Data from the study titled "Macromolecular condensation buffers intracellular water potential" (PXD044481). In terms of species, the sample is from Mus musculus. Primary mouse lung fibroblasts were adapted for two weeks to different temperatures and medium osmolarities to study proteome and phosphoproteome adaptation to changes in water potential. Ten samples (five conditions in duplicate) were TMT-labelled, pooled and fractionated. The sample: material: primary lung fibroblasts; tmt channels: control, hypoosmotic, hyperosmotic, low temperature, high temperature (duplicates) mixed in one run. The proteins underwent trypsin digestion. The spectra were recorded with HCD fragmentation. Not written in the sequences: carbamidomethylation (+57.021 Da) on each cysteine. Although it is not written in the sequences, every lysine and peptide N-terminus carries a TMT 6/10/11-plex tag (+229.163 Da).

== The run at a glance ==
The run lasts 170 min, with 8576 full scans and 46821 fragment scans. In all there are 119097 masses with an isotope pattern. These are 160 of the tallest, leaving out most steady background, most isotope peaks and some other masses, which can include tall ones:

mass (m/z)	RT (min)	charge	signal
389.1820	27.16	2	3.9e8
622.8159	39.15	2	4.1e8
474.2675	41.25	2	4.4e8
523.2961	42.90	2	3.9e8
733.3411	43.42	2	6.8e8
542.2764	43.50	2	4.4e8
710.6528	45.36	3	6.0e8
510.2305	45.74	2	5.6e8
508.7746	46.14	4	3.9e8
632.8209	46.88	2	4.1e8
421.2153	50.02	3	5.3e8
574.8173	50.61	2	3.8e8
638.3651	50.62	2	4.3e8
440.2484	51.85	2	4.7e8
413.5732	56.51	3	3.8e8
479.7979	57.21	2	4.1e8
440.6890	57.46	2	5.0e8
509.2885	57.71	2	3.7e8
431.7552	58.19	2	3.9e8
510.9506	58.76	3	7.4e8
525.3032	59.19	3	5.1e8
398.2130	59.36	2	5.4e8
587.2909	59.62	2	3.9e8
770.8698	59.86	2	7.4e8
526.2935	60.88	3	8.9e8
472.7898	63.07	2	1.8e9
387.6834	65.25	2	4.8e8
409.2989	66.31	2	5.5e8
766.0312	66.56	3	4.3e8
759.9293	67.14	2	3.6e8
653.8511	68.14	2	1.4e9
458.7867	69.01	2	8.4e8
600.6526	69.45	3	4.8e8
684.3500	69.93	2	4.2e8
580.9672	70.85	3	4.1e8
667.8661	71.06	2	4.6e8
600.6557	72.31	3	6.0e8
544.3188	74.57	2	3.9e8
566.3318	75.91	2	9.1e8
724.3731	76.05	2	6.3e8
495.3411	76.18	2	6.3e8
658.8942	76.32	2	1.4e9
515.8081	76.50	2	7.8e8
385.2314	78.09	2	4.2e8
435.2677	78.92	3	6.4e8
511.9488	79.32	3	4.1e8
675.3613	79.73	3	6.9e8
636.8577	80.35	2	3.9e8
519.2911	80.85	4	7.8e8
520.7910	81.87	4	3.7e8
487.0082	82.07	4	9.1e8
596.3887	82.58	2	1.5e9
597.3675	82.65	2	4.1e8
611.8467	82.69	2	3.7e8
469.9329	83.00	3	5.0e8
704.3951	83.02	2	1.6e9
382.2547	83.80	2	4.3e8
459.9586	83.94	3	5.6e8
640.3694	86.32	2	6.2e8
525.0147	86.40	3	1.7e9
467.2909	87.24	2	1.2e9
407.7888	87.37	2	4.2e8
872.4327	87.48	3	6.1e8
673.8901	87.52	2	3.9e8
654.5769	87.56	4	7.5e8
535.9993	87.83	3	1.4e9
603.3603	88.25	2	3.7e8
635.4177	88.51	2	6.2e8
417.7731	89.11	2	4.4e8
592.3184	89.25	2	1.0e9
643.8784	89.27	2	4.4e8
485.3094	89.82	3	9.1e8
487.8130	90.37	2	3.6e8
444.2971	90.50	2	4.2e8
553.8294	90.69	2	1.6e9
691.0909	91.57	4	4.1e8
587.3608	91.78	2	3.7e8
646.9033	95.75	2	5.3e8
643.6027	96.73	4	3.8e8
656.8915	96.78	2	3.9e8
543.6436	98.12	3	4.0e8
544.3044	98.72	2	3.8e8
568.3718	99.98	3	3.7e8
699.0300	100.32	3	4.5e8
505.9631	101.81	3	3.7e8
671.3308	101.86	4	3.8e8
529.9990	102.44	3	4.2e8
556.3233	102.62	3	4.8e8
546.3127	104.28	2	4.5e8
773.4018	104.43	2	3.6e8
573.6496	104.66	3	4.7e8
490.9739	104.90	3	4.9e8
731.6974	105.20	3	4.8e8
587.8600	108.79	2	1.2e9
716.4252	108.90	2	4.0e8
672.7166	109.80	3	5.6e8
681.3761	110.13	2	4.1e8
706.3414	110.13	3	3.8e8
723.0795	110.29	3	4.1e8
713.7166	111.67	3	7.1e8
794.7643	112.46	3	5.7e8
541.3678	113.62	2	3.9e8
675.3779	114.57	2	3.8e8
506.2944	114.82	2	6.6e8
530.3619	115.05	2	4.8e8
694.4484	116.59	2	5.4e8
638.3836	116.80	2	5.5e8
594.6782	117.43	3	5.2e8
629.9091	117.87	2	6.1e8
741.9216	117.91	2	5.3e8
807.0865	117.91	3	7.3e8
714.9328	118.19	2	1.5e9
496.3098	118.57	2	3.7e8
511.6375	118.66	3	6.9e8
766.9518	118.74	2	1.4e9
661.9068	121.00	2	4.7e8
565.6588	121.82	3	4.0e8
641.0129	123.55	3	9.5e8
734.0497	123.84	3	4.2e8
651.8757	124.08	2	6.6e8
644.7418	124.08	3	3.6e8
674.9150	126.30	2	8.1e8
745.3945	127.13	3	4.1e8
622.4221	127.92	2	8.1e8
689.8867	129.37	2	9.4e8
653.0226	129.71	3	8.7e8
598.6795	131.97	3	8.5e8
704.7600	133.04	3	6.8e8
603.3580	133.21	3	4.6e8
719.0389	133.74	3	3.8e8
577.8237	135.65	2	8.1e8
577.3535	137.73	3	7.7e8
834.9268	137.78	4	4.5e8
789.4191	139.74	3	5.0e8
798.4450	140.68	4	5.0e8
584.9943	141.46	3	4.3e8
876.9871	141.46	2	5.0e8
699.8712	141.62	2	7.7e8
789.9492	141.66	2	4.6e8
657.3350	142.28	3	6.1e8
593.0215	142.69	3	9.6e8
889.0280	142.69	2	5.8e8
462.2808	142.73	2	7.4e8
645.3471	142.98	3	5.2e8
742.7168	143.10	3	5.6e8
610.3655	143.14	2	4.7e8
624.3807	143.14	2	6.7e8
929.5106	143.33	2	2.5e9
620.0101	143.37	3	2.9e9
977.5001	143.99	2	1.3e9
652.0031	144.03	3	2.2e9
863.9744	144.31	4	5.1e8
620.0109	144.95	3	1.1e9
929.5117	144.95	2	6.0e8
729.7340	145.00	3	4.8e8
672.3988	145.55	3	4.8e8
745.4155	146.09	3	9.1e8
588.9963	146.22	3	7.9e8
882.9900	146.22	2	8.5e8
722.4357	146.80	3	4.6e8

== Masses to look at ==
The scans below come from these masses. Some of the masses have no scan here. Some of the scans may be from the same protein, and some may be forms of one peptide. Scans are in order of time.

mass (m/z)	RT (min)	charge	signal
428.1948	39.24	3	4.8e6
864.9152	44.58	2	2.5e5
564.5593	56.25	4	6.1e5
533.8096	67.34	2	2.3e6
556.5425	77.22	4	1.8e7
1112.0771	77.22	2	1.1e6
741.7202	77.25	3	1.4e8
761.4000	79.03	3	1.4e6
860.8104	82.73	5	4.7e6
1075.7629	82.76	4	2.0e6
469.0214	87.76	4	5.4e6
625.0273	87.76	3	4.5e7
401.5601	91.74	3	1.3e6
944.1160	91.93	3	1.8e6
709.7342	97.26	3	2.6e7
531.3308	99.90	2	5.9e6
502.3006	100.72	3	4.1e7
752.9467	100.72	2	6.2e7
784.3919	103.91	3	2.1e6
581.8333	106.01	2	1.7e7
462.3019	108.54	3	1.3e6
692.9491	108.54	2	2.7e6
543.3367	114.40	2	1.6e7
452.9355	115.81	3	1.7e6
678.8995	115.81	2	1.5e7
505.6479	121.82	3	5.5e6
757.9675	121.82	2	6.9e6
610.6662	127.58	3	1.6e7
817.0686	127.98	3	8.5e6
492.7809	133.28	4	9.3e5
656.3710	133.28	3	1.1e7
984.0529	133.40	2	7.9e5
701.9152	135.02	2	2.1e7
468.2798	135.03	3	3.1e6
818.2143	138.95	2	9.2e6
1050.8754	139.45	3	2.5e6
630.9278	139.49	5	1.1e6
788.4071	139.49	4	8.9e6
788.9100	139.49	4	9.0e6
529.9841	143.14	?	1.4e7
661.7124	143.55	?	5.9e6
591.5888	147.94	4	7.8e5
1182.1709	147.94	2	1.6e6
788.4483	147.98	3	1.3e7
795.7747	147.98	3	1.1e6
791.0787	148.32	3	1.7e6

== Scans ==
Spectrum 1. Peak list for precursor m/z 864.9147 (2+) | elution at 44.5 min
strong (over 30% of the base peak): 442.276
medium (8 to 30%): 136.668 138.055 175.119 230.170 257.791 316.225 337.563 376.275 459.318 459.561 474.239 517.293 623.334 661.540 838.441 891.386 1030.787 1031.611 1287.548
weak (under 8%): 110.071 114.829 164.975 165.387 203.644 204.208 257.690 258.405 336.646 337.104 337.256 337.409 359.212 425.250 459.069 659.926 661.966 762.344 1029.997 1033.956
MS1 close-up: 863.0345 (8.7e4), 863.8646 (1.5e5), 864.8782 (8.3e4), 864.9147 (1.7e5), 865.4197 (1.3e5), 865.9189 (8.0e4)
Likeliest peptide: EDSNSEPSPDPAVR
Chance of being right: 90%
Protein: Growth/differentiation factor 15 (Gdf15, Q9Z0J7)
Fragment ions: y4 at 442.276; b10 at 1287.548; y1 at 175.119; b2 at 474.239; intact tag at 230.170; b6 at 891.386; y8 at 838.441; y4-NH3 at 425.250; b1 at 359.212; b5 at 762.344

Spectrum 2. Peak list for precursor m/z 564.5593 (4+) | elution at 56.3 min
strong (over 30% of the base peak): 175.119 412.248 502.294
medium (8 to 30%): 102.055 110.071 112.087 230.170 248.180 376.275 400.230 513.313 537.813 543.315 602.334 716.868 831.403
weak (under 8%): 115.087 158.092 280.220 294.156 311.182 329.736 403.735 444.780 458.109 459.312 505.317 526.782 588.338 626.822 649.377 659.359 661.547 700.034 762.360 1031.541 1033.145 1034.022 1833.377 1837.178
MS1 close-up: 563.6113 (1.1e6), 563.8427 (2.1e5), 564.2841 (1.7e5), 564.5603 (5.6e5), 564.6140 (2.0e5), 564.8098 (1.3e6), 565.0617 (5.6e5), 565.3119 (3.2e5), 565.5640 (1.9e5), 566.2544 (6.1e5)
Likeliest peptide: KATEDAEGGDGPRLPQR
Chance of being right: 99%
Protein: Arginine/serine-rich protein PNISR (Pnisr, A2AJT4)
Fragment ions: y7^2+ at 412.248; y1 at 175.119; b5^2+ at 502.294; b10^2+ at 716.868; intact tag at 230.170; y3 at 400.230; b7^2+ at 602.334; b6^2+ at 537.813; y4 at 513.313; E immonium at 102.055; R-NH3 immonium at 112.087; y12^2+ at 626.822; y7-NH3^2+ at 403.735; b9^2+ at 659.359; y10^2+ at 526.782; y1-NH3 at 158.092; b2^2+ at 329.736; b4^2+ at 444.780; internal-GPR at 311.182

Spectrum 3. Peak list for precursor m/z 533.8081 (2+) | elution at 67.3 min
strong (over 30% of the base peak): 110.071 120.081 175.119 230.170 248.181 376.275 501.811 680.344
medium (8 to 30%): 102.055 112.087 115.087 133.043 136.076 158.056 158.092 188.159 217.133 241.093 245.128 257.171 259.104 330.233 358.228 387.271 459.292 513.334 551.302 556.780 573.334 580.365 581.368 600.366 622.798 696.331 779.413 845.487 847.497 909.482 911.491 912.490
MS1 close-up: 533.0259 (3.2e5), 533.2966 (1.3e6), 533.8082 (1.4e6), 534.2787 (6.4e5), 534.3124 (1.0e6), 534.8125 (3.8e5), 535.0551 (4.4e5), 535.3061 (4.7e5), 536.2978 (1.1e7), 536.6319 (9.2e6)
Likeliest peptide: SAYEVIR
Chance of being right: 90%
Protein: Nucleolar pre-ribosomal-associated protein 1 (Urb1, Q571H0)
Fragment ions: intact tag at 230.170; y1 at 175.119; b4 at 680.344; b5 at 779.413; b3 at 551.302; y1-NH3 at 158.092; Y immonium at 136.076; E immonium at 102.055; R-NH3 immonium at 112.087; y3 at 387.271

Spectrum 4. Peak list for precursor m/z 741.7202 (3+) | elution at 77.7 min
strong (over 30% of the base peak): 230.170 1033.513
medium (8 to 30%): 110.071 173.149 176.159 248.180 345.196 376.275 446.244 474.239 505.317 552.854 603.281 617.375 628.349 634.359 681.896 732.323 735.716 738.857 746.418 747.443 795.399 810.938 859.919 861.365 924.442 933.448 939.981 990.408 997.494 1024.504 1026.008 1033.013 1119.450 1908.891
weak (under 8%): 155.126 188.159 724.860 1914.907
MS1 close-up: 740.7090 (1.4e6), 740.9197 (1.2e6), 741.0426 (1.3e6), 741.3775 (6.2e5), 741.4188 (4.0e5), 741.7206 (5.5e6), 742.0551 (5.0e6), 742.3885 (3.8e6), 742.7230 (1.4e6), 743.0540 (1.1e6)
Likeliest peptide: DEEEEEEKLEEK
Chance of being right: 99%
Protein: Calnexin (Canx, P35564)
Fragment ions: intact tag at 230.170; y1 at 376.275; b1 at 345.196; y2 at 505.317; y3 at 634.359; y5^2+ at 552.854; y4 at 747.443; b8^2+ at 738.857; b4 at 732.323; precursor-H2O^3+ at 735.716; y6^2+ at 617.375; b3 at 603.281; y11^2+ at 939.981; b6 at 990.408; b2 at 474.239; b10^2+ at 859.919; b5 at 861.365; b7 at 1119.450; b11^2+ at 924.442; y8^2+ at 746.418; y7^2+ at 681.896; b9^2+ at 795.399; a2 at 446.244; y9^2+ at 810.938

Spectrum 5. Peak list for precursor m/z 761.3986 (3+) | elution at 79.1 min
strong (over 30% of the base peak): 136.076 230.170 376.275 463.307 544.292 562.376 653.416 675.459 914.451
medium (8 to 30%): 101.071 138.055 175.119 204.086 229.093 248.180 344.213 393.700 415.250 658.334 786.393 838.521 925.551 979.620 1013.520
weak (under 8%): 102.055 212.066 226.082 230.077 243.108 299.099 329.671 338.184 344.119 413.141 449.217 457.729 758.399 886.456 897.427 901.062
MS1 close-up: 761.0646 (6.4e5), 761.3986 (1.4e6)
Likeliest peptide: NAENQQVNNDSYLVSK via the M+1 peak
Chance of being right: 98%
Protein: Large subunit GTPase 1 homolog (Lsg1, Q3UM18)
Fragment ions: y2 at 463.307; y3 at 562.376; intact tag at 230.170; y1 at 376.275; b6 at 914.451; b3 at 544.292; y4 at 675.459; Y immonium at 136.076; b5 at 786.393; b2 at 415.250; b4 at 658.334; b7 at 1013.520; b1 at 344.213; Q immonium at 101.071; internal-NN at 229.093; y5 at 838.521; y6 at 925.551; a6 at 886.456; a5 at 758.399; internal-NND at 344.119; internal-NQ at 243.108; internal-ND at 230.077; E immonium at 102.055; b6-NH3 at 897.427

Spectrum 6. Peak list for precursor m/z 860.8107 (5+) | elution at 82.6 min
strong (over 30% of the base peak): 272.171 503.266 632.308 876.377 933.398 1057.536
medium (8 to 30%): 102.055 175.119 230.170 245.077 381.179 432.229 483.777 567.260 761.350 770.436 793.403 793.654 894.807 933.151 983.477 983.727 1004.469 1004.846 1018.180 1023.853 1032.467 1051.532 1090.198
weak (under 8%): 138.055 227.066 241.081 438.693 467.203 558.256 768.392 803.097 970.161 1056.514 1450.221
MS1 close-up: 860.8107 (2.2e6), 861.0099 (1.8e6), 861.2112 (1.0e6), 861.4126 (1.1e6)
Likeliest peptide: SDAEEDGVTGSQDEEDSKPKAEEDEILNRS(ph)PR
Chance of being right: 85%
Close rivals: other (prob. 15%)
Protein: Calnexin (Canx, P35564)
Fragment ions: b7 at 933.398; y2 at 272.171; b4 at 632.308; b6 at 876.377; b3 at 503.266; b8 at 1032.467; b5 at 761.350; E immonium at 102.055; b2 at 432.229; y8-H3PO4^2+ at 483.777; y1 at 175.119; intact tag at 230.170; internal-ED at 245.077; a8 at 1004.469; y24^3+ at 1090.198; internal-ED-H2O at 227.066; y16^3+ at 803.097; y23^3+ at 1056.514

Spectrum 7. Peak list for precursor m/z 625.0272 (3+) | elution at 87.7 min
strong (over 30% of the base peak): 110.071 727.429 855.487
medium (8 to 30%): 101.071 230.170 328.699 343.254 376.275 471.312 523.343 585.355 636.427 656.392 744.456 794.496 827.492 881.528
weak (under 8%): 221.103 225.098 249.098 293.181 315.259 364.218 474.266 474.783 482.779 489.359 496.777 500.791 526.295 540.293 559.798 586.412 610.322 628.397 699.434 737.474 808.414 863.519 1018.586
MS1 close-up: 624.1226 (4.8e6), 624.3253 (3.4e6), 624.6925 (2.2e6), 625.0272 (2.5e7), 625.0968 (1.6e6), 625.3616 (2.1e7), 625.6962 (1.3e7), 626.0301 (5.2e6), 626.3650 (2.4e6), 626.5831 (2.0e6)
Likeliest peptide: LQNAAQHSGTLFK
Chance of being right: 99%
Protein: Ras association (RalGDS/AF-6) and pleckstrin homology domains 1 (Raph1, F2Z3U3)
Fragment ions: H immonium at 110.071; b6 at 855.487; b5 at 727.429; b4 at 656.392; intact tag at 230.170; y1 at 376.275; y2 at 523.343; y6 at 881.528; b3 at 585.355; y5 at 794.496; Q immonium at 101.071; y3 at 636.427; b2 at 471.312; a6 at 827.492; b1 at 343.254; internal-HS at 225.098; a4 at 628.397; y4 at 737.474; b7^2+ at 496.777; a5 at 699.434; y7-H2O^2+ at 500.791; y7 at 1018.586; b10-H2O^2+ at 610.322; b8^2+ at 540.293; a1 at 315.259; y6-H2O at 863.519; b9-H2O^2+ at 559.798

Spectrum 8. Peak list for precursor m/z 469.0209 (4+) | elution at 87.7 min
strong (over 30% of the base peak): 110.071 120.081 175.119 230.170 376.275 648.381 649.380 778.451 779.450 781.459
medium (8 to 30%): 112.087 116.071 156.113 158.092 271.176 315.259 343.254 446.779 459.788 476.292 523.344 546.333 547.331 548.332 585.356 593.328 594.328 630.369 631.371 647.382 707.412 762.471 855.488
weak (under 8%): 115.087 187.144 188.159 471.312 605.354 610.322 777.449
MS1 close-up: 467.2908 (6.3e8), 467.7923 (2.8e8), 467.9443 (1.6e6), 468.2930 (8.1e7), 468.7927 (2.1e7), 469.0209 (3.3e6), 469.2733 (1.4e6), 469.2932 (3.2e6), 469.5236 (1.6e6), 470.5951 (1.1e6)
The same neutral mass as scan 7, at another charge and at about the same time. The peaks in common include that scan's b1, b2, b3, b6, y1 and y2.
Likeliest peptide: LQNAAQHSGTLFK
Chance of being right: 99%
Protein: Ras association (RalGDS/AF-6) and pleckstrin homology domains 1 (Raph1, F2Z3U3)
Fragment ions: intact tag at 230.170; F immonium at 120.081; y1 at 376.275; H immonium at 110.071; b1 at 343.254; y2 at 523.344; b6 at 855.488; a1 at 315.259; b3 at 585.356; b2 at 471.312; b10-H2O^2+ at 610.322

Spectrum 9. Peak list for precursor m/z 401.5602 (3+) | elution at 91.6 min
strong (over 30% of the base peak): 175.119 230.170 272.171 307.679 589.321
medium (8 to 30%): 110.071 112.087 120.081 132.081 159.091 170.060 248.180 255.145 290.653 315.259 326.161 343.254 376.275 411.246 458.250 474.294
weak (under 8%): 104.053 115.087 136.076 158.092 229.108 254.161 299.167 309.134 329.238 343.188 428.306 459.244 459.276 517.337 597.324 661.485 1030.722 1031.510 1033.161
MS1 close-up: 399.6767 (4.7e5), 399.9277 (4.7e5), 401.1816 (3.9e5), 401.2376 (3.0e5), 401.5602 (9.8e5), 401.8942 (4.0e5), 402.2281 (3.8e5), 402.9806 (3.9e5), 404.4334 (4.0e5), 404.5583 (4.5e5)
Likeliest peptide: IMDWRPR
Chance of being right: 85%
Close rivals: other (prob. 15%)
Protein: Coiled-coil and C2 domain-containing protein 2A (Cc2d2a, Q8CFW7)
Fragment ions: y4^2+ at 307.679; intact tag at 230.170; b3 at 589.321; y1 at 175.119; y2 at 272.171; W immonium at 159.091; b1 at 343.254; a1 at 315.259; b2 at 474.294; R-NH3 immonium at 112.087; y3-NH3 at 411.246; y2-NH3 at 255.145; y1-NH3 at 158.092; y4-NH3 at 597.324; M immonium at 104.053; internal-WR at 343.188; y4-NH3^2+ at 299.167; y2-H2O at 254.161

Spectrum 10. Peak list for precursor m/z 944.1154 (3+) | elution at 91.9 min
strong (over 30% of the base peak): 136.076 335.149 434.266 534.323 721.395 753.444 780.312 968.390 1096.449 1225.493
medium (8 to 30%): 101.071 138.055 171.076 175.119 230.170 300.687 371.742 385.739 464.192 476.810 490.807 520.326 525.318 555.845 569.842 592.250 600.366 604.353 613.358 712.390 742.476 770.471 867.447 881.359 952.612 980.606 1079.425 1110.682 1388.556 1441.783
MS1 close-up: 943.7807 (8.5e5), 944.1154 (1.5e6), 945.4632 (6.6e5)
Likeliest peptide: unassigned

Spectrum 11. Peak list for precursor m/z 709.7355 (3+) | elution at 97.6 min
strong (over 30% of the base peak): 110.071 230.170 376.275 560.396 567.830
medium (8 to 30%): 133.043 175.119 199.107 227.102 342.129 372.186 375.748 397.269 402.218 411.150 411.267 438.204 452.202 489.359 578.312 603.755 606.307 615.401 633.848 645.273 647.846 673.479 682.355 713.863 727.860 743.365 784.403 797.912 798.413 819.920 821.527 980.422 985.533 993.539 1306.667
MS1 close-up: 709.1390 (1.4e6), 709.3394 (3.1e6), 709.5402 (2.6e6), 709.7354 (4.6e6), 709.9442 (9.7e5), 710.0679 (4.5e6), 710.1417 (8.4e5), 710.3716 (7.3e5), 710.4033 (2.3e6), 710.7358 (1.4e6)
Likeliest peptide: YKAPTDCCLALK
Chance of being right: 99%
Protein: Ras association (RalGDS/AF-6) and pleckstrin homology domains 1 (Raph1, F2Z3U3)
Fragment ions: intact tag at 230.170; b6^2+ at 567.830; y1 at 376.275; y3 at 560.396; y2 at 489.359; b8^2+ at 727.860; b3^2+ at 411.267; C(cam) immonium at 133.043; b9^2+ at 784.403; y6 at 993.539; b10^2+ at 819.920; y4 at 673.479; b2^2+ at 375.748; y9 at 1306.667; b7^2+ at 647.846; b3 at 821.527

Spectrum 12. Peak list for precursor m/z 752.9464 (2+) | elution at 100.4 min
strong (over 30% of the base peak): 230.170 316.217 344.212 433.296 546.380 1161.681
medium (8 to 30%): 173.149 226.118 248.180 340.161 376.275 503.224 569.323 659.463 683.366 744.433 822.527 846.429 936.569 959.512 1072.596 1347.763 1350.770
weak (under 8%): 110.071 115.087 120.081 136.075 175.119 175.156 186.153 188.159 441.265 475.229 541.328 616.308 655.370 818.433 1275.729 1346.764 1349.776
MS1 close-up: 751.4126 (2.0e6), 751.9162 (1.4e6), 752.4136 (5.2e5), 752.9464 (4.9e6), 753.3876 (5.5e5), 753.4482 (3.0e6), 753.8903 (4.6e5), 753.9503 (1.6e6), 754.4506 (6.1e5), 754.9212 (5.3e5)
Likeliest peptide: NPQNYLLGK
Chance of being right: 99%
Protein: Ras association (RalGDS/AF-6) and pleckstrin homology domains 1 (Raph1, F2Z3U3)
Fragment ions: intact tag at 230.170; b1 at 344.212; y2 at 433.296; y8 at 1161.681; a1 at 316.217; y3 at 546.380; y1 at 376.275; y4 at 659.463; b4 at 683.366; y6 at 936.569; b5 at 846.429; precursor-NH3^2+ at 744.433; internal-PQ at 226.118; b6 at 959.512; y5 at 822.527; internal-PQN at 340.161; b3 at 569.323; internal-PQNY at 503.224; b7 at 1072.596; a5 at 818.433; Y immonium at 136.075; a3 at 541.328; b2 at 441.265; internal-PQNYL at 616.308; a4 at 655.370

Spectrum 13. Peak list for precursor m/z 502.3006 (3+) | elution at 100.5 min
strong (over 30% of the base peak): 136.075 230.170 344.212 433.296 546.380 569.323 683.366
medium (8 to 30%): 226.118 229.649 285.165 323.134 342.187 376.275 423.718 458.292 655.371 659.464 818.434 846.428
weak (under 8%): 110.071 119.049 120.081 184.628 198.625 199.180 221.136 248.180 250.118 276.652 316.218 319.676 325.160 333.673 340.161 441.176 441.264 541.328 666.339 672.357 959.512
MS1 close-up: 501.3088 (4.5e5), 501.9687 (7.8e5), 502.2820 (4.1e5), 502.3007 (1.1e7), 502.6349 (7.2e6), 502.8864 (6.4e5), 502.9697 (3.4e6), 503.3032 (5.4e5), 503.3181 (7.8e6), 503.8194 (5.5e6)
The same neutral mass as scan 12, at another charge and at about the same time. Recurring here: that scan's b3, b4, b5, b6, y1, y2, y3 and y4.
Likeliest peptide: NPQNYLLGK
Chance of being right: 99%
Protein: Ras association (RalGDS/AF-6) and pleckstrin homology domains 1 (Raph1, F2Z3U3)
Fragment ions: Y immonium at 136.075; y2 at 433.296; b1 at 344.212; b4 at 683.366; y3 at 546.380; b3 at 569.323; intact tag at 230.170; b5 at 846.428; y1 at 376.275; y4 at 659.464; a5 at 818.434; a4 at 655.371; internal-PQ at 226.118; internal-PQN at 340.161; a3 at 541.328; a1 at 316.218; b4-NH3 at 666.339; b6 at 959.512; b2 at 441.264

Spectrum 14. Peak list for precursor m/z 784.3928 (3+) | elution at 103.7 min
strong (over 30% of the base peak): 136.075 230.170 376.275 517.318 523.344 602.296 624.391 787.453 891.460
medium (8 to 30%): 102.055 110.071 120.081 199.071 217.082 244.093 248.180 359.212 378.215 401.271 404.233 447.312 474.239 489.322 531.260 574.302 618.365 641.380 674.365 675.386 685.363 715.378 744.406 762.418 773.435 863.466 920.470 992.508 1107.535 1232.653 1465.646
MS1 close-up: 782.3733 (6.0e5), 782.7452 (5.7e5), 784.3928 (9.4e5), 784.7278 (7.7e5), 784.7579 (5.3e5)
Likeliest peptide: SSLTGSETDNEDVYTFK
Chance of being right: 99%
Protein: GRB2-associated-binding protein 2 (Gab2, Q9Z1S8)
Fragment ions: intact tag at 230.170; y1 at 376.275; y3 at 624.391; y2 at 523.344; y4 at 787.453; Y immonium at 136.075; b7 at 891.460; b3 at 517.318; b4 at 618.365; b6 at 762.418; b5 at 675.386; b9 at 1107.535; F immonium at 120.081; b12 at 1465.646; b2 at 404.233; b8 at 992.508; E immonium at 102.055; internal-NE at 244.093; internal-SE-H2O at 199.071; internal-SE at 217.082; a7 at 863.466; b6-H2O at 744.406; a3 at 489.322

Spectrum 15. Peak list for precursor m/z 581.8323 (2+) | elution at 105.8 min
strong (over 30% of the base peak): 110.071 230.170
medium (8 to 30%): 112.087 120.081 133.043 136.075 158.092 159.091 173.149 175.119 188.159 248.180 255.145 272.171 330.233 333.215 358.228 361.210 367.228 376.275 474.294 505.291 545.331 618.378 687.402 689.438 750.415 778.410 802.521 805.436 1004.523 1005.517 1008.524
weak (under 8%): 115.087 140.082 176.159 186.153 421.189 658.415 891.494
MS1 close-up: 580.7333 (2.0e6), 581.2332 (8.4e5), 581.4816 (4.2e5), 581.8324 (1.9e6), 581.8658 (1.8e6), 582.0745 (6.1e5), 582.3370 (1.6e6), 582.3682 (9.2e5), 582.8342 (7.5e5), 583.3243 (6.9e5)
Likeliest peptide: QFLCIPR
Chance of being right: 99%
Protein: Large subunit GTPase 1 homolog (Lsg1, Q3UM18)
Fragment ions: intact tag at 230.170; y2-NH3 at 255.145; b4 at 778.410; b3 at 618.378; y1 at 175.119; C(cam) immonium at 133.043; y2 at 272.171; b1 at 358.228; b2 at 505.291; F immonium at 120.081; y6 at 805.436; a4 at 750.415; a1 at 330.233; y1-NH3 at 158.092; R-NH3 immonium at 112.087; b5 at 891.494; internal-FLC at 421.189

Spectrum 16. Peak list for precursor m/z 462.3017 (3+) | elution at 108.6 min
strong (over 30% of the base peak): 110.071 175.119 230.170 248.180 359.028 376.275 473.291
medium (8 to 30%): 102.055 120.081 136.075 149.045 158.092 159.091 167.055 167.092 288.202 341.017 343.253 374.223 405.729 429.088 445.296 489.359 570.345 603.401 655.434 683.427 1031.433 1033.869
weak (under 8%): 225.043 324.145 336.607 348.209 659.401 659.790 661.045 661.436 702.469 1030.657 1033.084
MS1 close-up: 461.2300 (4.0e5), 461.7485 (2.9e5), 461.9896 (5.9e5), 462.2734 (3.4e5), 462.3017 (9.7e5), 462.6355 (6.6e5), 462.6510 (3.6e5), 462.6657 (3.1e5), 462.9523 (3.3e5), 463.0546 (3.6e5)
Likeliest peptide: GSVPIVNLK
Chance of being right: 99%
Protein: Collagen alpha-1(XVIII) chain (Col18a1, P39061)
Fragment ions: b3 at 473.291; intact tag at 230.170; y1 at 376.275; b5 at 683.427; y3 at 603.401; y2 at 489.359; b2 at 374.223; a3 at 445.296; a5 at 655.434; b4 at 570.345; y4 at 702.469

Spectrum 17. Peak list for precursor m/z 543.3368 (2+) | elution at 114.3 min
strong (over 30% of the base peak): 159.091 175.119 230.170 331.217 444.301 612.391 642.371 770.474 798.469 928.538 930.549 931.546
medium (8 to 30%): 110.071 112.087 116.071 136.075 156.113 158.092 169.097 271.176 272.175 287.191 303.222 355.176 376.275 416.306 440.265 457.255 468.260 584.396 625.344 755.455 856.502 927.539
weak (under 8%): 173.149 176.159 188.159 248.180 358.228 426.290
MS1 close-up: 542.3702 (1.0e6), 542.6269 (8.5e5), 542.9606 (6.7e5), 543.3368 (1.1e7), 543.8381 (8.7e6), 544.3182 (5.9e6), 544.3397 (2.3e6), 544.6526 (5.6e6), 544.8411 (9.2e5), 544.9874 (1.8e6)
Likeliest peptide: TLPAWIR
Chance of being right: 99%
Protein: Arginine/serine-rich protein PNISR (Pnisr, A2AJT4)
Fragment ions: y1 at 175.119; W immonium at 159.091; b4 at 612.391; b2 at 444.301; intact tag at 230.170; b1 at 331.217; b5 at 798.469; y5 at 642.371; a5 at 770.474; internal-PAW at 355.176; a4 at 584.396; y2-NH3 at 271.176; y6 at 755.455; y1-NH3 at 158.092; y5-NH3 at 625.344; a1 at 303.222; a2 at 416.306; internal-LPAW at 468.260; internal-PA at 169.097; R-NH3 immonium at 112.087; y3-NH3 at 457.255; b2-H2O at 426.290

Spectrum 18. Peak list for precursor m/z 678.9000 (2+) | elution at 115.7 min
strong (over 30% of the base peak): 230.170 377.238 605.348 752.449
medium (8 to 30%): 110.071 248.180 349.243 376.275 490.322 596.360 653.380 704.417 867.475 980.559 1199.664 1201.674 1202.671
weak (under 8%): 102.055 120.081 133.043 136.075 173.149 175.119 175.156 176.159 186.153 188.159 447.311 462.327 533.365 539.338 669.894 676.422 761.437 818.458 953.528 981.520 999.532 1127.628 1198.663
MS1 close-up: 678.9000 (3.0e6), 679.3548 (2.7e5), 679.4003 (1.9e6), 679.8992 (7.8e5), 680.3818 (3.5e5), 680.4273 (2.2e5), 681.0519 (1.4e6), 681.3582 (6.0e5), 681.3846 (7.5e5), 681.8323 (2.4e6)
Likeliest peptide: FIDVGGYK
Chance of being right: 99%
Protein: Serine/threonine-protein phosphatase 1 regulatory subunit 10 (Ppp1r10, Q80W00)
Fragment ions: intact tag at 230.170; b3 at 605.348; b1 at 377.238; y5 at 752.449; y1 at 376.275; y4 at 653.380; a1 at 349.243; y6 at 867.475; b2 at 490.322; y7 at 980.559; y3 at 596.360; b4 at 704.417; b6 at 818.458; y2 at 539.338; Y immonium at 136.075; b5 at 761.437; a2 at 462.327; F immonium at 120.081; b7 at 981.520; a7 at 953.528; precursor-H2O^2+ at 669.894; a4 at 676.422

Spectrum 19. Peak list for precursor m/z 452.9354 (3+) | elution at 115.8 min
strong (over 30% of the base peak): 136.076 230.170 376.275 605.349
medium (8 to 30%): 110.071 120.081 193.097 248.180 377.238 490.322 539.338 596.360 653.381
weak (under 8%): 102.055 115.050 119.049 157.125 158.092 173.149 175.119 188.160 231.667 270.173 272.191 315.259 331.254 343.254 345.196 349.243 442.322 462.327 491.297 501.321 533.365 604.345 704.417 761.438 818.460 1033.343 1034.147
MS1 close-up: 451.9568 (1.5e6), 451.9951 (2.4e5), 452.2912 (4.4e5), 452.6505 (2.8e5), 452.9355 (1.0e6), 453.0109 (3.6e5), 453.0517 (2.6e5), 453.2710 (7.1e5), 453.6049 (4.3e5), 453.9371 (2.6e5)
Same neutral mass as scan 18, in a different charge state and at about the same time. Shared peaks include scan 18's b3, b4, b5, b6, y1, y2, y3 and y4.
Likeliest peptide: FIDVGGYK
Chance of being right: 99%
Protein: Serine/threonine-protein phosphatase 1 regulatory subunit 10 (Ppp1r10, Q80W00)
Fragment ions: b3 at 605.349; y1 at 376.275; Y immonium at 136.076; intact tag at 230.170; b1 at 377.238; y4 at 653.381; b2 at 490.322; y2 at 539.338; y3 at 596.360; F immonium at 120.081; a1 at 349.243; y2^2+ at 270.173; b5 at 761.438; b6 at 818.460; b4 at 704.417; a2 at 462.327; internal-GG at 115.050

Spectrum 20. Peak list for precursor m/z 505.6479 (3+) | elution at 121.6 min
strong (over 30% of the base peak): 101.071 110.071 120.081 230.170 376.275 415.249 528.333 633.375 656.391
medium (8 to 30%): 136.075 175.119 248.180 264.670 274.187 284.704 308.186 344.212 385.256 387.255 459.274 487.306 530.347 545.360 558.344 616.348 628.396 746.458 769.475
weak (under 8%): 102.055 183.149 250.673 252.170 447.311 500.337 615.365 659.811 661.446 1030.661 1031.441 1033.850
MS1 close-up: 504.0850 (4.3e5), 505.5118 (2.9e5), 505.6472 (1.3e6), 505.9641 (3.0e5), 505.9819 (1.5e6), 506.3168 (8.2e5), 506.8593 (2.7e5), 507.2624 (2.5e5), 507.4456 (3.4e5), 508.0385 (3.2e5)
Likeliest peptide: NALQLLQEK
Chance of being right: 99%
Protein: CST complex subunit STN1 (Stn1, Q8K2X3)
Fragment ions: b4 at 656.391; b2 at 415.249; y1 at 376.275; intact tag at 230.170; b3 at 528.333; y3 at 633.375; Q immonium at 101.071; b5 at 769.475; y3-NH3 at 616.348; b1 at 344.212; y3-H2O^2+ at 308.186; y2-H2O at 487.306; a4 at 628.396; a2 at 387.255; y4 at 746.458; a3 at 500.337; E immonium at 102.055; y3-H2O at 615.365

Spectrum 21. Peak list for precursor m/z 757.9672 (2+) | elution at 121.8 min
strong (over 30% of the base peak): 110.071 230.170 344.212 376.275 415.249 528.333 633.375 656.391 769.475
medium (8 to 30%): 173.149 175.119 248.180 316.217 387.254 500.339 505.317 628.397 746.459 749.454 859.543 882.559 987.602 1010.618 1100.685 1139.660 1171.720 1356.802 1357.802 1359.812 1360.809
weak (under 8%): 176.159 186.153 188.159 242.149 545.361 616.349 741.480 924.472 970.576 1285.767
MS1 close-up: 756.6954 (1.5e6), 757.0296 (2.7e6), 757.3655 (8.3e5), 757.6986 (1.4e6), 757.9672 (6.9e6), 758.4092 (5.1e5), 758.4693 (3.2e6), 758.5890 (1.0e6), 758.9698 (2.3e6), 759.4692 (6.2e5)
The same neutral mass as scan 20, in a different charge state and at about the same time. The peaks in common include scan 20's b1, b2, b3, b4, b5, y1, y3 and y4.
Likeliest peptide: NALQLLQEK
Chance of being right: 99%
Protein: CST complex subunit STN1 (Stn1, Q8K2X3)
Fragment ions: intact tag at 230.170; b4 at 656.391; b2 at 415.249; y1 at 376.275; b1 at 344.212; b5 at 769.475; b3 at 528.333; y3 at 633.375; y4 at 746.459; y2 at 505.317; b6 at 882.559; y5 at 859.543; a2 at 387.254; precursor-NH3^2+ at 749.454; y6 at 987.602; y7 at 1100.685; a1 at 316.217; b7 at 1010.618; a3 at 500.339; a4 at 628.397; b8 at 1139.660; y8 at 1171.720; y3-NH3 at 616.349; y6-NH3 at 970.576; a5 at 741.480; internal-LQ at 242.149

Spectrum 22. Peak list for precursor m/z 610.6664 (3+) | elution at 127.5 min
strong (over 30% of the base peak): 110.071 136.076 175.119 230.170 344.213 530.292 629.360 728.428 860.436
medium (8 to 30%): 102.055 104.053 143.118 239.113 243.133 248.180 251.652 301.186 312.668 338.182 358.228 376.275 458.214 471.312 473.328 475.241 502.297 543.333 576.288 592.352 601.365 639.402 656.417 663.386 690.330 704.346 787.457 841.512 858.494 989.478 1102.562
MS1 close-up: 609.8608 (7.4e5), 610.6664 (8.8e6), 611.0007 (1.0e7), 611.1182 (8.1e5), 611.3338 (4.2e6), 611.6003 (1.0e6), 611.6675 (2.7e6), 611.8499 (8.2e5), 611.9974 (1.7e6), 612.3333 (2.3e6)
Likeliest peptide: NWVVLEGLNTHYR
Chance of being right: 99%
Protein: Large ribosomal subunit protein uL24m (Mrpl24, Q9CQ06)
Fragment ions: b2 at 530.292; b3 at 629.360; b4 at 728.428; Y immonium at 136.076; H immonium at 110.071; b1 at 344.213; y1 at 175.119; intact tag at 230.170; y7 at 860.436; a2 at 502.297; y4 at 576.288; y5 at 690.330; y8 at 989.478; E immonium at 102.055; y2 at 338.182; a3 at 601.365; y3 at 475.241; y9 at 1102.562; y3-NH3 at 458.214; b5 at 841.512; internal-LE at 243.133; internal-TH at 239.113

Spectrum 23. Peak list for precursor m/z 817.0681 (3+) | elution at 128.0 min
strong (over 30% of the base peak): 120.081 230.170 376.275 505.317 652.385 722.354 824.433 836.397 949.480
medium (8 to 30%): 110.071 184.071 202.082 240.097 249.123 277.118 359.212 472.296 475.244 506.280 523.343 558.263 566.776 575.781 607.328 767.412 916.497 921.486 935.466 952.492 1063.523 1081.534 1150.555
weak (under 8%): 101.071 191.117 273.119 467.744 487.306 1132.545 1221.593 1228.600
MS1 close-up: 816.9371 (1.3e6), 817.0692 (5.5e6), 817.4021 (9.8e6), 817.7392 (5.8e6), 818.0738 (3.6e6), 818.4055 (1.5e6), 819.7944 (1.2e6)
Likeliest peptide: EFTDNINSAFEQGDFEK
Chance of being right: 99%
Protein: Iron-sulfur cluster co-chaperone protein HscB (Hscb, Q8K3A0)
Fragment ions: b5 at 836.397; F immonium at 120.081; y1 at 376.275; intact tag at 230.170; b4 at 722.354; y3 at 652.385; y5 at 824.433; y2 at 505.317; b6 at 949.480; internal-FE at 277.118; y4 at 767.412; b7 at 1063.523; b1 at 359.212; b2 at 506.280; b3 at 607.328; internal-NS-H2O at 184.071; internal-NS at 202.082; y6 at 952.492; internal-FT at 249.123; y6-NH3 at 935.466; a6 at 921.486; y7 at 1081.534; b8 at 1150.555; Q immonium at 101.071; y8 at 1228.600; b9 at 1221.593; b8-H2O at 1132.545; y6-H2O^2+ at 467.744; y2-H2O at 487.306; internal-NSA at 273.119

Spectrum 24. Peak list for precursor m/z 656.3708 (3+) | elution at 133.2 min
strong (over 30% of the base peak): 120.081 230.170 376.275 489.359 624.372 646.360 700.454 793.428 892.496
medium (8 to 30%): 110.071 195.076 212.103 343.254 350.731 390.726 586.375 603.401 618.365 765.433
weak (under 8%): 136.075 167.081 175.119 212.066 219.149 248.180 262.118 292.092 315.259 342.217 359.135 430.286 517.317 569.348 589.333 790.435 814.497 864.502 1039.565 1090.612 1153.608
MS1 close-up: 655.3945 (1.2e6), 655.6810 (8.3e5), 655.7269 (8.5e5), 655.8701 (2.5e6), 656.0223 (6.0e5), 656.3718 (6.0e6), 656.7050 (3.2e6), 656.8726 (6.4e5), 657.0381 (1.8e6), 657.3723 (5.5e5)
Likeliest peptide: LSSEFVFNNPNIK
Chance of being right: 99%
Protein: Iron-sulfur cluster assembly 1 homolog, mitochondrial (Isca1, Q9D924)
Fragment ions: F immonium at 120.081; b5 at 793.428; y1 at 376.275; b4 at 646.360; intact tag at 230.170; y4 at 700.454; b6 at 892.496; y2 at 489.359; y3 at 603.401; internal-NP at 212.103; a5 at 765.433; y4^2+ at 350.731; y3-NH3 at 586.375; b1 at 343.254; a4 at 618.365; b7 at 1039.565; internal-FN at 262.118; a6 at 864.502; b2 at 430.286; b8 at 1153.608; b3 at 517.317; y4-NH3^2+ at 342.217; a1 at 315.259; y5 at 814.497

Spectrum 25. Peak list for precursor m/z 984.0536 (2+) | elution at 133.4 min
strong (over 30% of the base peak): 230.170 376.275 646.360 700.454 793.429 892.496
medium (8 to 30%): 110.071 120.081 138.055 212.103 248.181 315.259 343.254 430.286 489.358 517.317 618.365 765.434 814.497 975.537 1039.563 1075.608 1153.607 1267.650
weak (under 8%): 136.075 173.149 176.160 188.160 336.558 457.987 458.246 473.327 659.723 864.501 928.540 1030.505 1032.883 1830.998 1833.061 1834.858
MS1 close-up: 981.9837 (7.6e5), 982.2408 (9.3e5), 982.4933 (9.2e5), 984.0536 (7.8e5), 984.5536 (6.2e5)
Same neutral mass as scan 24, in a different charge state and at about the same time. The peaks in common include scan 24's b5, b6, b7, b8, y1, y2, y4 and y5.
Likeliest peptide: LSSEFVFNNPNIK
Chance of being right: 99%
Protein: Iron-sulfur cluster assembly 1 homolog, mitochondrial (Isca1, Q9D924)
Fragment ions: intact tag at 230.170; y4 at 700.454; y1 at 376.275; b5 at 793.429; b6 at 892.496; b4 at 646.360; b1 at 343.254; a1 at 315.259; y2 at 489.358; F immonium at 120.081; b2 at 430.286; b9 at 1267.650; b7 at 1039.563; b8 at 1153.607; y7 at 1075.608; a5 at 765.434; a4 at 618.365; internal-NP at 212.103; y5 at 814.497; precursor-NH3^2+ at 975.537; b3 at 517.317; y6 at 928.540; a6 at 864.501

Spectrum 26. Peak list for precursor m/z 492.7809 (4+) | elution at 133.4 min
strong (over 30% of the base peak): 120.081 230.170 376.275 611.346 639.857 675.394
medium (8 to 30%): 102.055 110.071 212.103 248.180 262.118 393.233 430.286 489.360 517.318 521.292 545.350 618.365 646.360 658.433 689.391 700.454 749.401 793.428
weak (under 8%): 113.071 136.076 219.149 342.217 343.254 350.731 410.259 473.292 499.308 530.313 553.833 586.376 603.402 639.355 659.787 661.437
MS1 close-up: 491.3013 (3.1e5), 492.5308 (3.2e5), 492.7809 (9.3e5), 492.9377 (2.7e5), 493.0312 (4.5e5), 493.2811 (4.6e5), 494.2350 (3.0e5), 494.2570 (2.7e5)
Likeliest peptide: LSSEFVFNNPNIK via the M+1 peak
Chance of being right: 99%
Protein: Iron-sulfur cluster assembly 1 homolog, mitochondrial (Isca1, Q9D924)
Fragment ions: F immonium at 120.081; intact tag at 230.170; y1 at 376.275; b4 at 646.360; y2 at 489.360; b5 at 793.428; a4 at 618.365; E immonium at 102.055; y4 at 700.454; b3 at 517.318; internal-FN at 262.118; b2 at 430.286; internal-NP at 212.103; b1 at 343.254; b3-H2O at 499.308; y3 at 603.402; y4^2+ at 350.731; y4-NH3^2+ at 342.217; y3-NH3 at 586.376

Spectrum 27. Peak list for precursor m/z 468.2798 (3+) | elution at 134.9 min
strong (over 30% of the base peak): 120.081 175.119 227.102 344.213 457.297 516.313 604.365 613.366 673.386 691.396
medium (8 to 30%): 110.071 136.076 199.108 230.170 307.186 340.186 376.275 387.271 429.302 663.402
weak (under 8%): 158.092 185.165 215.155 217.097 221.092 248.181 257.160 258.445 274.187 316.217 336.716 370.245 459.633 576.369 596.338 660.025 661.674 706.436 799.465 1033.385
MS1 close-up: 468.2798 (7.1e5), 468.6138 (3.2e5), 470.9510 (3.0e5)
Likeliest peptide: NIFSVPEIVR
Chance of being right: 99%
Protein: Exocyst complex component 3 (Exoc3, Q6KAR6)
Fragment ions: F immonium at 120.081; y5 at 613.366; b2 at 457.297; b1 at 344.213; internal-PE at 227.102; b4-H2O at 673.386; y1 at 175.119; b4 at 691.396; y4 at 516.313; b3 at 604.365; y3 at 387.271; intact tag at 230.170; y5^2+ at 307.186; a2 at 429.302; internal-PE-CO at 199.108; internal-PEI at 340.186; a4 at 663.402; y2-NH3 at 257.160; y2 at 274.187; y7 at 799.465; y1-NH3 at 158.092; y5-NH3 at 596.338; y3-NH3 at 370.245; a3 at 576.369; a1 at 316.217

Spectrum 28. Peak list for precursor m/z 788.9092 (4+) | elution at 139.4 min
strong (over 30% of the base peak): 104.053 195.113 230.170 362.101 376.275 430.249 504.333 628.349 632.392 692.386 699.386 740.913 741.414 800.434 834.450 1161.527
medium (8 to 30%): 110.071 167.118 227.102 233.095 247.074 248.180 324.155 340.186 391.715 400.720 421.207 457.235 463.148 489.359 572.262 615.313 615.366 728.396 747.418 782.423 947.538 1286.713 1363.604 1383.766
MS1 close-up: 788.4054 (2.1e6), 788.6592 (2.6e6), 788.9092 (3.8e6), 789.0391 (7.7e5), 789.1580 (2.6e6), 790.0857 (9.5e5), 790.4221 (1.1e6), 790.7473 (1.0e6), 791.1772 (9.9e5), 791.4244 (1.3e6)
Likeliest peptide: AEPTATMDDMALPPPPPELLSDQQK via the M+2 peak
Chance of being right: 99%
Protein: Ras association (RalGDS/AF-6) and pleckstrin homology domains 1 (Raph1, F2Z3U3)
Fragment ions: y1 at 376.275; M immonium at 104.053; b5 at 699.386; intact tag at 230.170; b9 at 1161.527; b6 at 800.434; y10^2+ at 692.386; b2 at 430.249; y2 at 504.333; internal-PP at 195.113; y5 at 834.450; internal-MDD at 362.101; y11^2+ 13C at 741.414; y3 at 632.392; y11^2+ at 740.913; b4 at 628.349; b6-H2O at 782.423; internal-TMDD at 463.148; y3-NH3 at 615.366; internal-EP at 227.102; internal-PP-CO at 167.118; y4 at 747.418; internal-PEL at 340.186; internal-PPPE at 421.207; b11 at 1363.604; y9 at 1286.713; internal-PPPPPE at 615.313; y10 at 1383.766; internal-TM at 233.095; internal-MD at 247.074; y6 at 947.538; internal-PPE at 324.155

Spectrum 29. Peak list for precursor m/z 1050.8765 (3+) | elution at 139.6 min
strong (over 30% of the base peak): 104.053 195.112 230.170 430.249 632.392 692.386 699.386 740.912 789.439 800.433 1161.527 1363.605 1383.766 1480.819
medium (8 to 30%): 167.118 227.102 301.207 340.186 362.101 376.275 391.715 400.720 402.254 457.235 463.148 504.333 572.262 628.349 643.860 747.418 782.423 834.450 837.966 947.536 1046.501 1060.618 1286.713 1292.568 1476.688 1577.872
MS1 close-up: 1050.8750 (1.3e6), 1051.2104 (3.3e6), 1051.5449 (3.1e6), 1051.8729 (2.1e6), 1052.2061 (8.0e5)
Likeliest peptide: AEPTATMDDMALPPPPPELLSDQQK
Chance of being right: 99%
Protein: Ras association (RalGDS/AF-6) and pleckstrin homology domains 1 (Raph1, F2Z3U3)
Fragment ions: y10^2+ at 692.386; y11^2+ at 740.912; b9 at 1161.527; b2 at 430.249; y12^2+ at 789.439; b5 at 699.386; M immonium at 104.053; b11 at 1363.605; b6 at 800.433; internal-PP at 195.112; intact tag at 230.170; y11 at 1480.819; y10 at 1383.766; y3 at 632.392; y5 at 834.450; y9 at 1286.713; b10 at 1292.568; y1 at 376.275; internal-PP-CO at 167.118; internal-MDD at 362.101; b4 at 628.349; b6-H2O at 782.423; y6 at 947.536; b8 at 1046.501; internal-TMDD at 463.148; y9^2+ at 643.860; y13^2+ at 837.966; b12 at 1476.688; internal-EP at 227.102; y12 at 1577.872; b1 at 301.207; internal-PEL at 340.186; y2 at 504.333; y7 at 1060.618; y4 at 747.418; a2 at 402.254

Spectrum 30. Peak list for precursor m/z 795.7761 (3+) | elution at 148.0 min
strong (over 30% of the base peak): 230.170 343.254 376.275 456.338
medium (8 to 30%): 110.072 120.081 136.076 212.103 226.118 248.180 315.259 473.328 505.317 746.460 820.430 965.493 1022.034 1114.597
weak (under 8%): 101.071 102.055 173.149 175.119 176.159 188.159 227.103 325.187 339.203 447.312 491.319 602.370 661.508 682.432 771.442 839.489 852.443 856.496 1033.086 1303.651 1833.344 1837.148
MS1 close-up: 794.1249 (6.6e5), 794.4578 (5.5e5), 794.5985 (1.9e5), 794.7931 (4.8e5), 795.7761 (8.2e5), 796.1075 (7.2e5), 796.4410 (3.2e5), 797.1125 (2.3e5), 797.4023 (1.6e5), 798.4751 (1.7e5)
Likeliest peptide: ILPESSILFLCDLQEK and a sodium ion in place of a proton (+21.982 Da), position not fixed by the fragments
Chance of being right: 90%
Protein: Isochorismatase domain-containing protein 2A (Isoc2a, P85094)
Fragment ions: intact tag at 230.170; b1 at 343.254; y1 at 376.275; b2 at 456.338; y14^2+ at 965.493; F immonium at 120.081; a1 at 315.259; y15^2+ at 1022.034; y4 at 746.460; y2 at 505.317; y12^2+ at 852.443; b6 at 856.496; internal-PE at 227.103; b4 at 682.432; Q immonium at 101.071; y8 at 1303.651; E immonium at 102.055

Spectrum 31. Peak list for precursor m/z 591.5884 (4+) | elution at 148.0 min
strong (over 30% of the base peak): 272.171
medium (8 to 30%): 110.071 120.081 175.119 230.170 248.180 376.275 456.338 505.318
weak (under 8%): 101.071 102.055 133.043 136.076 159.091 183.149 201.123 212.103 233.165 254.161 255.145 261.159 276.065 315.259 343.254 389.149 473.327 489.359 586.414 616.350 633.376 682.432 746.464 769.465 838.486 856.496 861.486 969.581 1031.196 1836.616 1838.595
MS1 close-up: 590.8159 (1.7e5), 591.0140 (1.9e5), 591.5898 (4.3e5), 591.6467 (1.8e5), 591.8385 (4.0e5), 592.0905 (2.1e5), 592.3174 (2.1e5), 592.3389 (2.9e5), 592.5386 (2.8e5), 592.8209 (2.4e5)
Against scan 30, this peptide measures about 21.98 Da lighter. Shared peaks include that scan's b1, b2, b4, b6, y1, y2 and y4.
Likeliest peptide: ILPESSILFLCDLQEK
Chance of being right: 99%
Protein: Isochorismatase domain-containing protein 2A (Isoc2a, P85094)
Fragment ions: y1 at 376.275; F immonium at 120.081; intact tag at 230.170; b2 at 456.338; y2 at 505.318; y3 at 633.376; b6 at 856.496; b6-H2O at 838.486; b1 at 343.254; y3-NH3 at 616.350; internal-LCD at 389.149; b4 at 682.432; C(cam) immonium at 133.043; Q immonium at 101.071; E immonium at 102.055; b7 at 969.581; y5 at 861.486; a1 at 315.259; b5 at 769.465; y4 at 746.464

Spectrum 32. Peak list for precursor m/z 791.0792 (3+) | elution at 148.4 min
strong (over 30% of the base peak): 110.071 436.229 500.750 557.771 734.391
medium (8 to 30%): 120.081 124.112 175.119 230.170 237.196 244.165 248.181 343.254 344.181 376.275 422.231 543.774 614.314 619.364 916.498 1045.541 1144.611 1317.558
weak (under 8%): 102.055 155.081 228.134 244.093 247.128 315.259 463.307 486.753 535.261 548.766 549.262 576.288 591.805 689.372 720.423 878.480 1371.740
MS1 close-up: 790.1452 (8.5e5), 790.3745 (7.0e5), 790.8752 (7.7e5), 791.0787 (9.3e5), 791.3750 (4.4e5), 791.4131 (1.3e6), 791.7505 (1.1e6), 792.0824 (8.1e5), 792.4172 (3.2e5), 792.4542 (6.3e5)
Likeliest peptide: IFEDHENLVENLLNWTR
Chance of being right: 99%
Protein: Ras association (RalGDS/AF-6) and pleckstrin homology domains 1 (Raph1, F2Z3U3)
Fragment ions: H immonium at 110.071; b4 at 734.391; b7^2+ at 557.771; b6^2+ at 500.750; b5^2+ at 436.229; intact tag at 230.170; y8 at 1045.541; F immonium at 120.081; y1 at 175.119; y9 at 1144.611; b8^2+ at 614.314; y7 at 916.498; b3 at 619.364; b1 at 343.254; y5 at 689.372; internal-EN at 244.093; y11 at 1371.740; y4 at 576.288; b7-NH3^2+ at 549.262; E immonium at 102.055; b7-H2O^2+ at 548.766; internal-NL at 228.134; a1 at 315.259

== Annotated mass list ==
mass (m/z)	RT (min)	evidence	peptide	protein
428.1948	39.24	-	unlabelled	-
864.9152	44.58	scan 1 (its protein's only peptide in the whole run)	EDSNSEPSPDPAVR	Gdf15 (rests on one peptide)
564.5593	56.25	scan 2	KATEDAEGGDGPRLPQR	Pnisr
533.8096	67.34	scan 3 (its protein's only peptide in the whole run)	SAYEVIR	Urb1 (rests on one peptide)
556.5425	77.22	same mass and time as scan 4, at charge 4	DEEEEEEKLEEK	Canx
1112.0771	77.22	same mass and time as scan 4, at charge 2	DEEEEEEKLEEK	Canx
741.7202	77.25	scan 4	DEEEEEEKLEEK	Canx
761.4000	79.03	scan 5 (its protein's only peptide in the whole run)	NAENQQVNNDSYLVSK via the M+1 peak	Lsg1 (rests on one peptide)
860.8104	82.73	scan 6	SDAEEDGVTGSQDEEDSKPKAEEDEILNRS(ph)PR	Canx
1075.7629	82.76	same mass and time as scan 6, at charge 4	SDAEEDGVTGSQDEEDSKPKAEEDEILNRS(ph)PR	Canx
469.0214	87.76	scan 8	LQNAAQHSGTLFK	Raph1
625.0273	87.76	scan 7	LQNAAQHSGTLFK	Raph1
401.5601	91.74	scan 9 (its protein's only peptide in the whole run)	IMDWRPR	Cc2d2a (rests on one peptide)
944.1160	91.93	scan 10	unlabelled	-
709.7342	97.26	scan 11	YKAPTDCCLALK	Raph1
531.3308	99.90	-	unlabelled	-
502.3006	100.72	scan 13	NPQNYLLGK	Raph1
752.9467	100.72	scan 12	NPQNYLLGK	Raph1
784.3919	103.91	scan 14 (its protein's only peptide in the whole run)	SSLTGSETDNEDVYTFK	Gab2 (rests on one peptide)
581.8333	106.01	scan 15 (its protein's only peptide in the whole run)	QFLCIPR	Lsg1 (rests on one peptide)
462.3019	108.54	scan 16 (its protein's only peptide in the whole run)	GSVPIVNLK	Col18a1 (rests on one peptide)
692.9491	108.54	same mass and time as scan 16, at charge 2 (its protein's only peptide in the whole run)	GSVPIVNLK	Col18a1 (rests on one peptide)
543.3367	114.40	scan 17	TLPAWIR	Pnisr
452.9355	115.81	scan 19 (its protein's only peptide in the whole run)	FIDVGGYK	Ppp1r10 (rests on one peptide)
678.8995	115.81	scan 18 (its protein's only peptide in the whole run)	FIDVGGYK	Ppp1r10 (rests on one peptide)
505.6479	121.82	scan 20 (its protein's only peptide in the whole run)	NALQLLQEK	Stn1 (rests on one peptide)
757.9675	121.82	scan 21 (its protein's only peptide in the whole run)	NALQLLQEK	Stn1 (rests on one peptide)
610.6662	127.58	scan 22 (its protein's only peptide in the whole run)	NWVVLEGLNTHYR	Mrpl24 (rests on one peptide)
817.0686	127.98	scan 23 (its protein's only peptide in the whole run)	EFTDNINSAFEQGDFEK	Hscb (rests on one peptide)
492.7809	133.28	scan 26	LSSEFVFNNPNIK via the M+1 peak	Isca1
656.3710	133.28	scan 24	LSSEFVFNNPNIK	Isca1
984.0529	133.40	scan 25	LSSEFVFNNPNIK	Isca1
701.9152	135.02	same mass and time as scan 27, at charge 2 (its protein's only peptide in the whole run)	NIFSVPEIVR	Exoc3 (rests on one peptide)
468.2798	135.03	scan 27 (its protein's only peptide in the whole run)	NIFSVPEIVR	Exoc3 (rests on one peptide)
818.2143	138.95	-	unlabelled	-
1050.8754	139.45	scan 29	AEPTATMDDMALPPPPPELLSDQQK	Raph1
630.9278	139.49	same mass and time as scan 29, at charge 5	AEPTATMDDMALPPPPPELLSDQQK	Raph1
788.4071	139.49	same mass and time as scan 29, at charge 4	AEPTATMDDMALPPPPPELLSDQQK	Raph1
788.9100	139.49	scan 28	AEPTATMDDMALPPPPPELLSDQQK via the M+2 peak	Raph1
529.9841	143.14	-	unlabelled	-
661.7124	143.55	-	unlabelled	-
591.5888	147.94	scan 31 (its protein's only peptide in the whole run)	ILPESSILFLCDLQEK	Isoc2a (rests on one peptide)
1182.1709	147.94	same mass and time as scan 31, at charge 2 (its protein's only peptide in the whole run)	ILPESSILFLCDLQEK	Isoc2a (rests on one peptide)
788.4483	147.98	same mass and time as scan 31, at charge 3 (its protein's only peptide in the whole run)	ILPESSILFLCDLQEK	Isoc2a (rests on one peptide)
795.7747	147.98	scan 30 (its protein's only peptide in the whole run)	ILPESSILFLCDLQEK, carrying a sodium ion in place of a proton (+21.982 Da) at an undetermined site	Isoc2a (rests on one peptide)
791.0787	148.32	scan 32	IFEDHENLVENLLNWTR	Raph1

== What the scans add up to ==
- Scans 2 and 17: 2 peptides of Arginine/serine-rich protein PNISR (Pnisr, A2AJT4). These scans cover residues 231-237 and 269-285 of its 805 residues.
- Scans 4 and 6: 2 peptides of Calnexin (Canx, P35564). These scans cover residues 539-550 and 553-584 of its 591 residues.
- Scans 5 and 15: 2 peptides of Large subunit GTPase 1 homolog (Lsg1, Q3UM18). These scans cover residues 109-115 and 337-352 of its 644 residues.
- Scans 7, 8, 11, 12, 13, 28, 29 and 32: 5 peptides of Ras association (RalGDS/AF-6) and pleckstrin homology domains 1 (Raph1, F2Z3U3). These scans cover residues 327-343, 363-371, 461-472, 674-686 and 1207-1231 of its 1266 residues.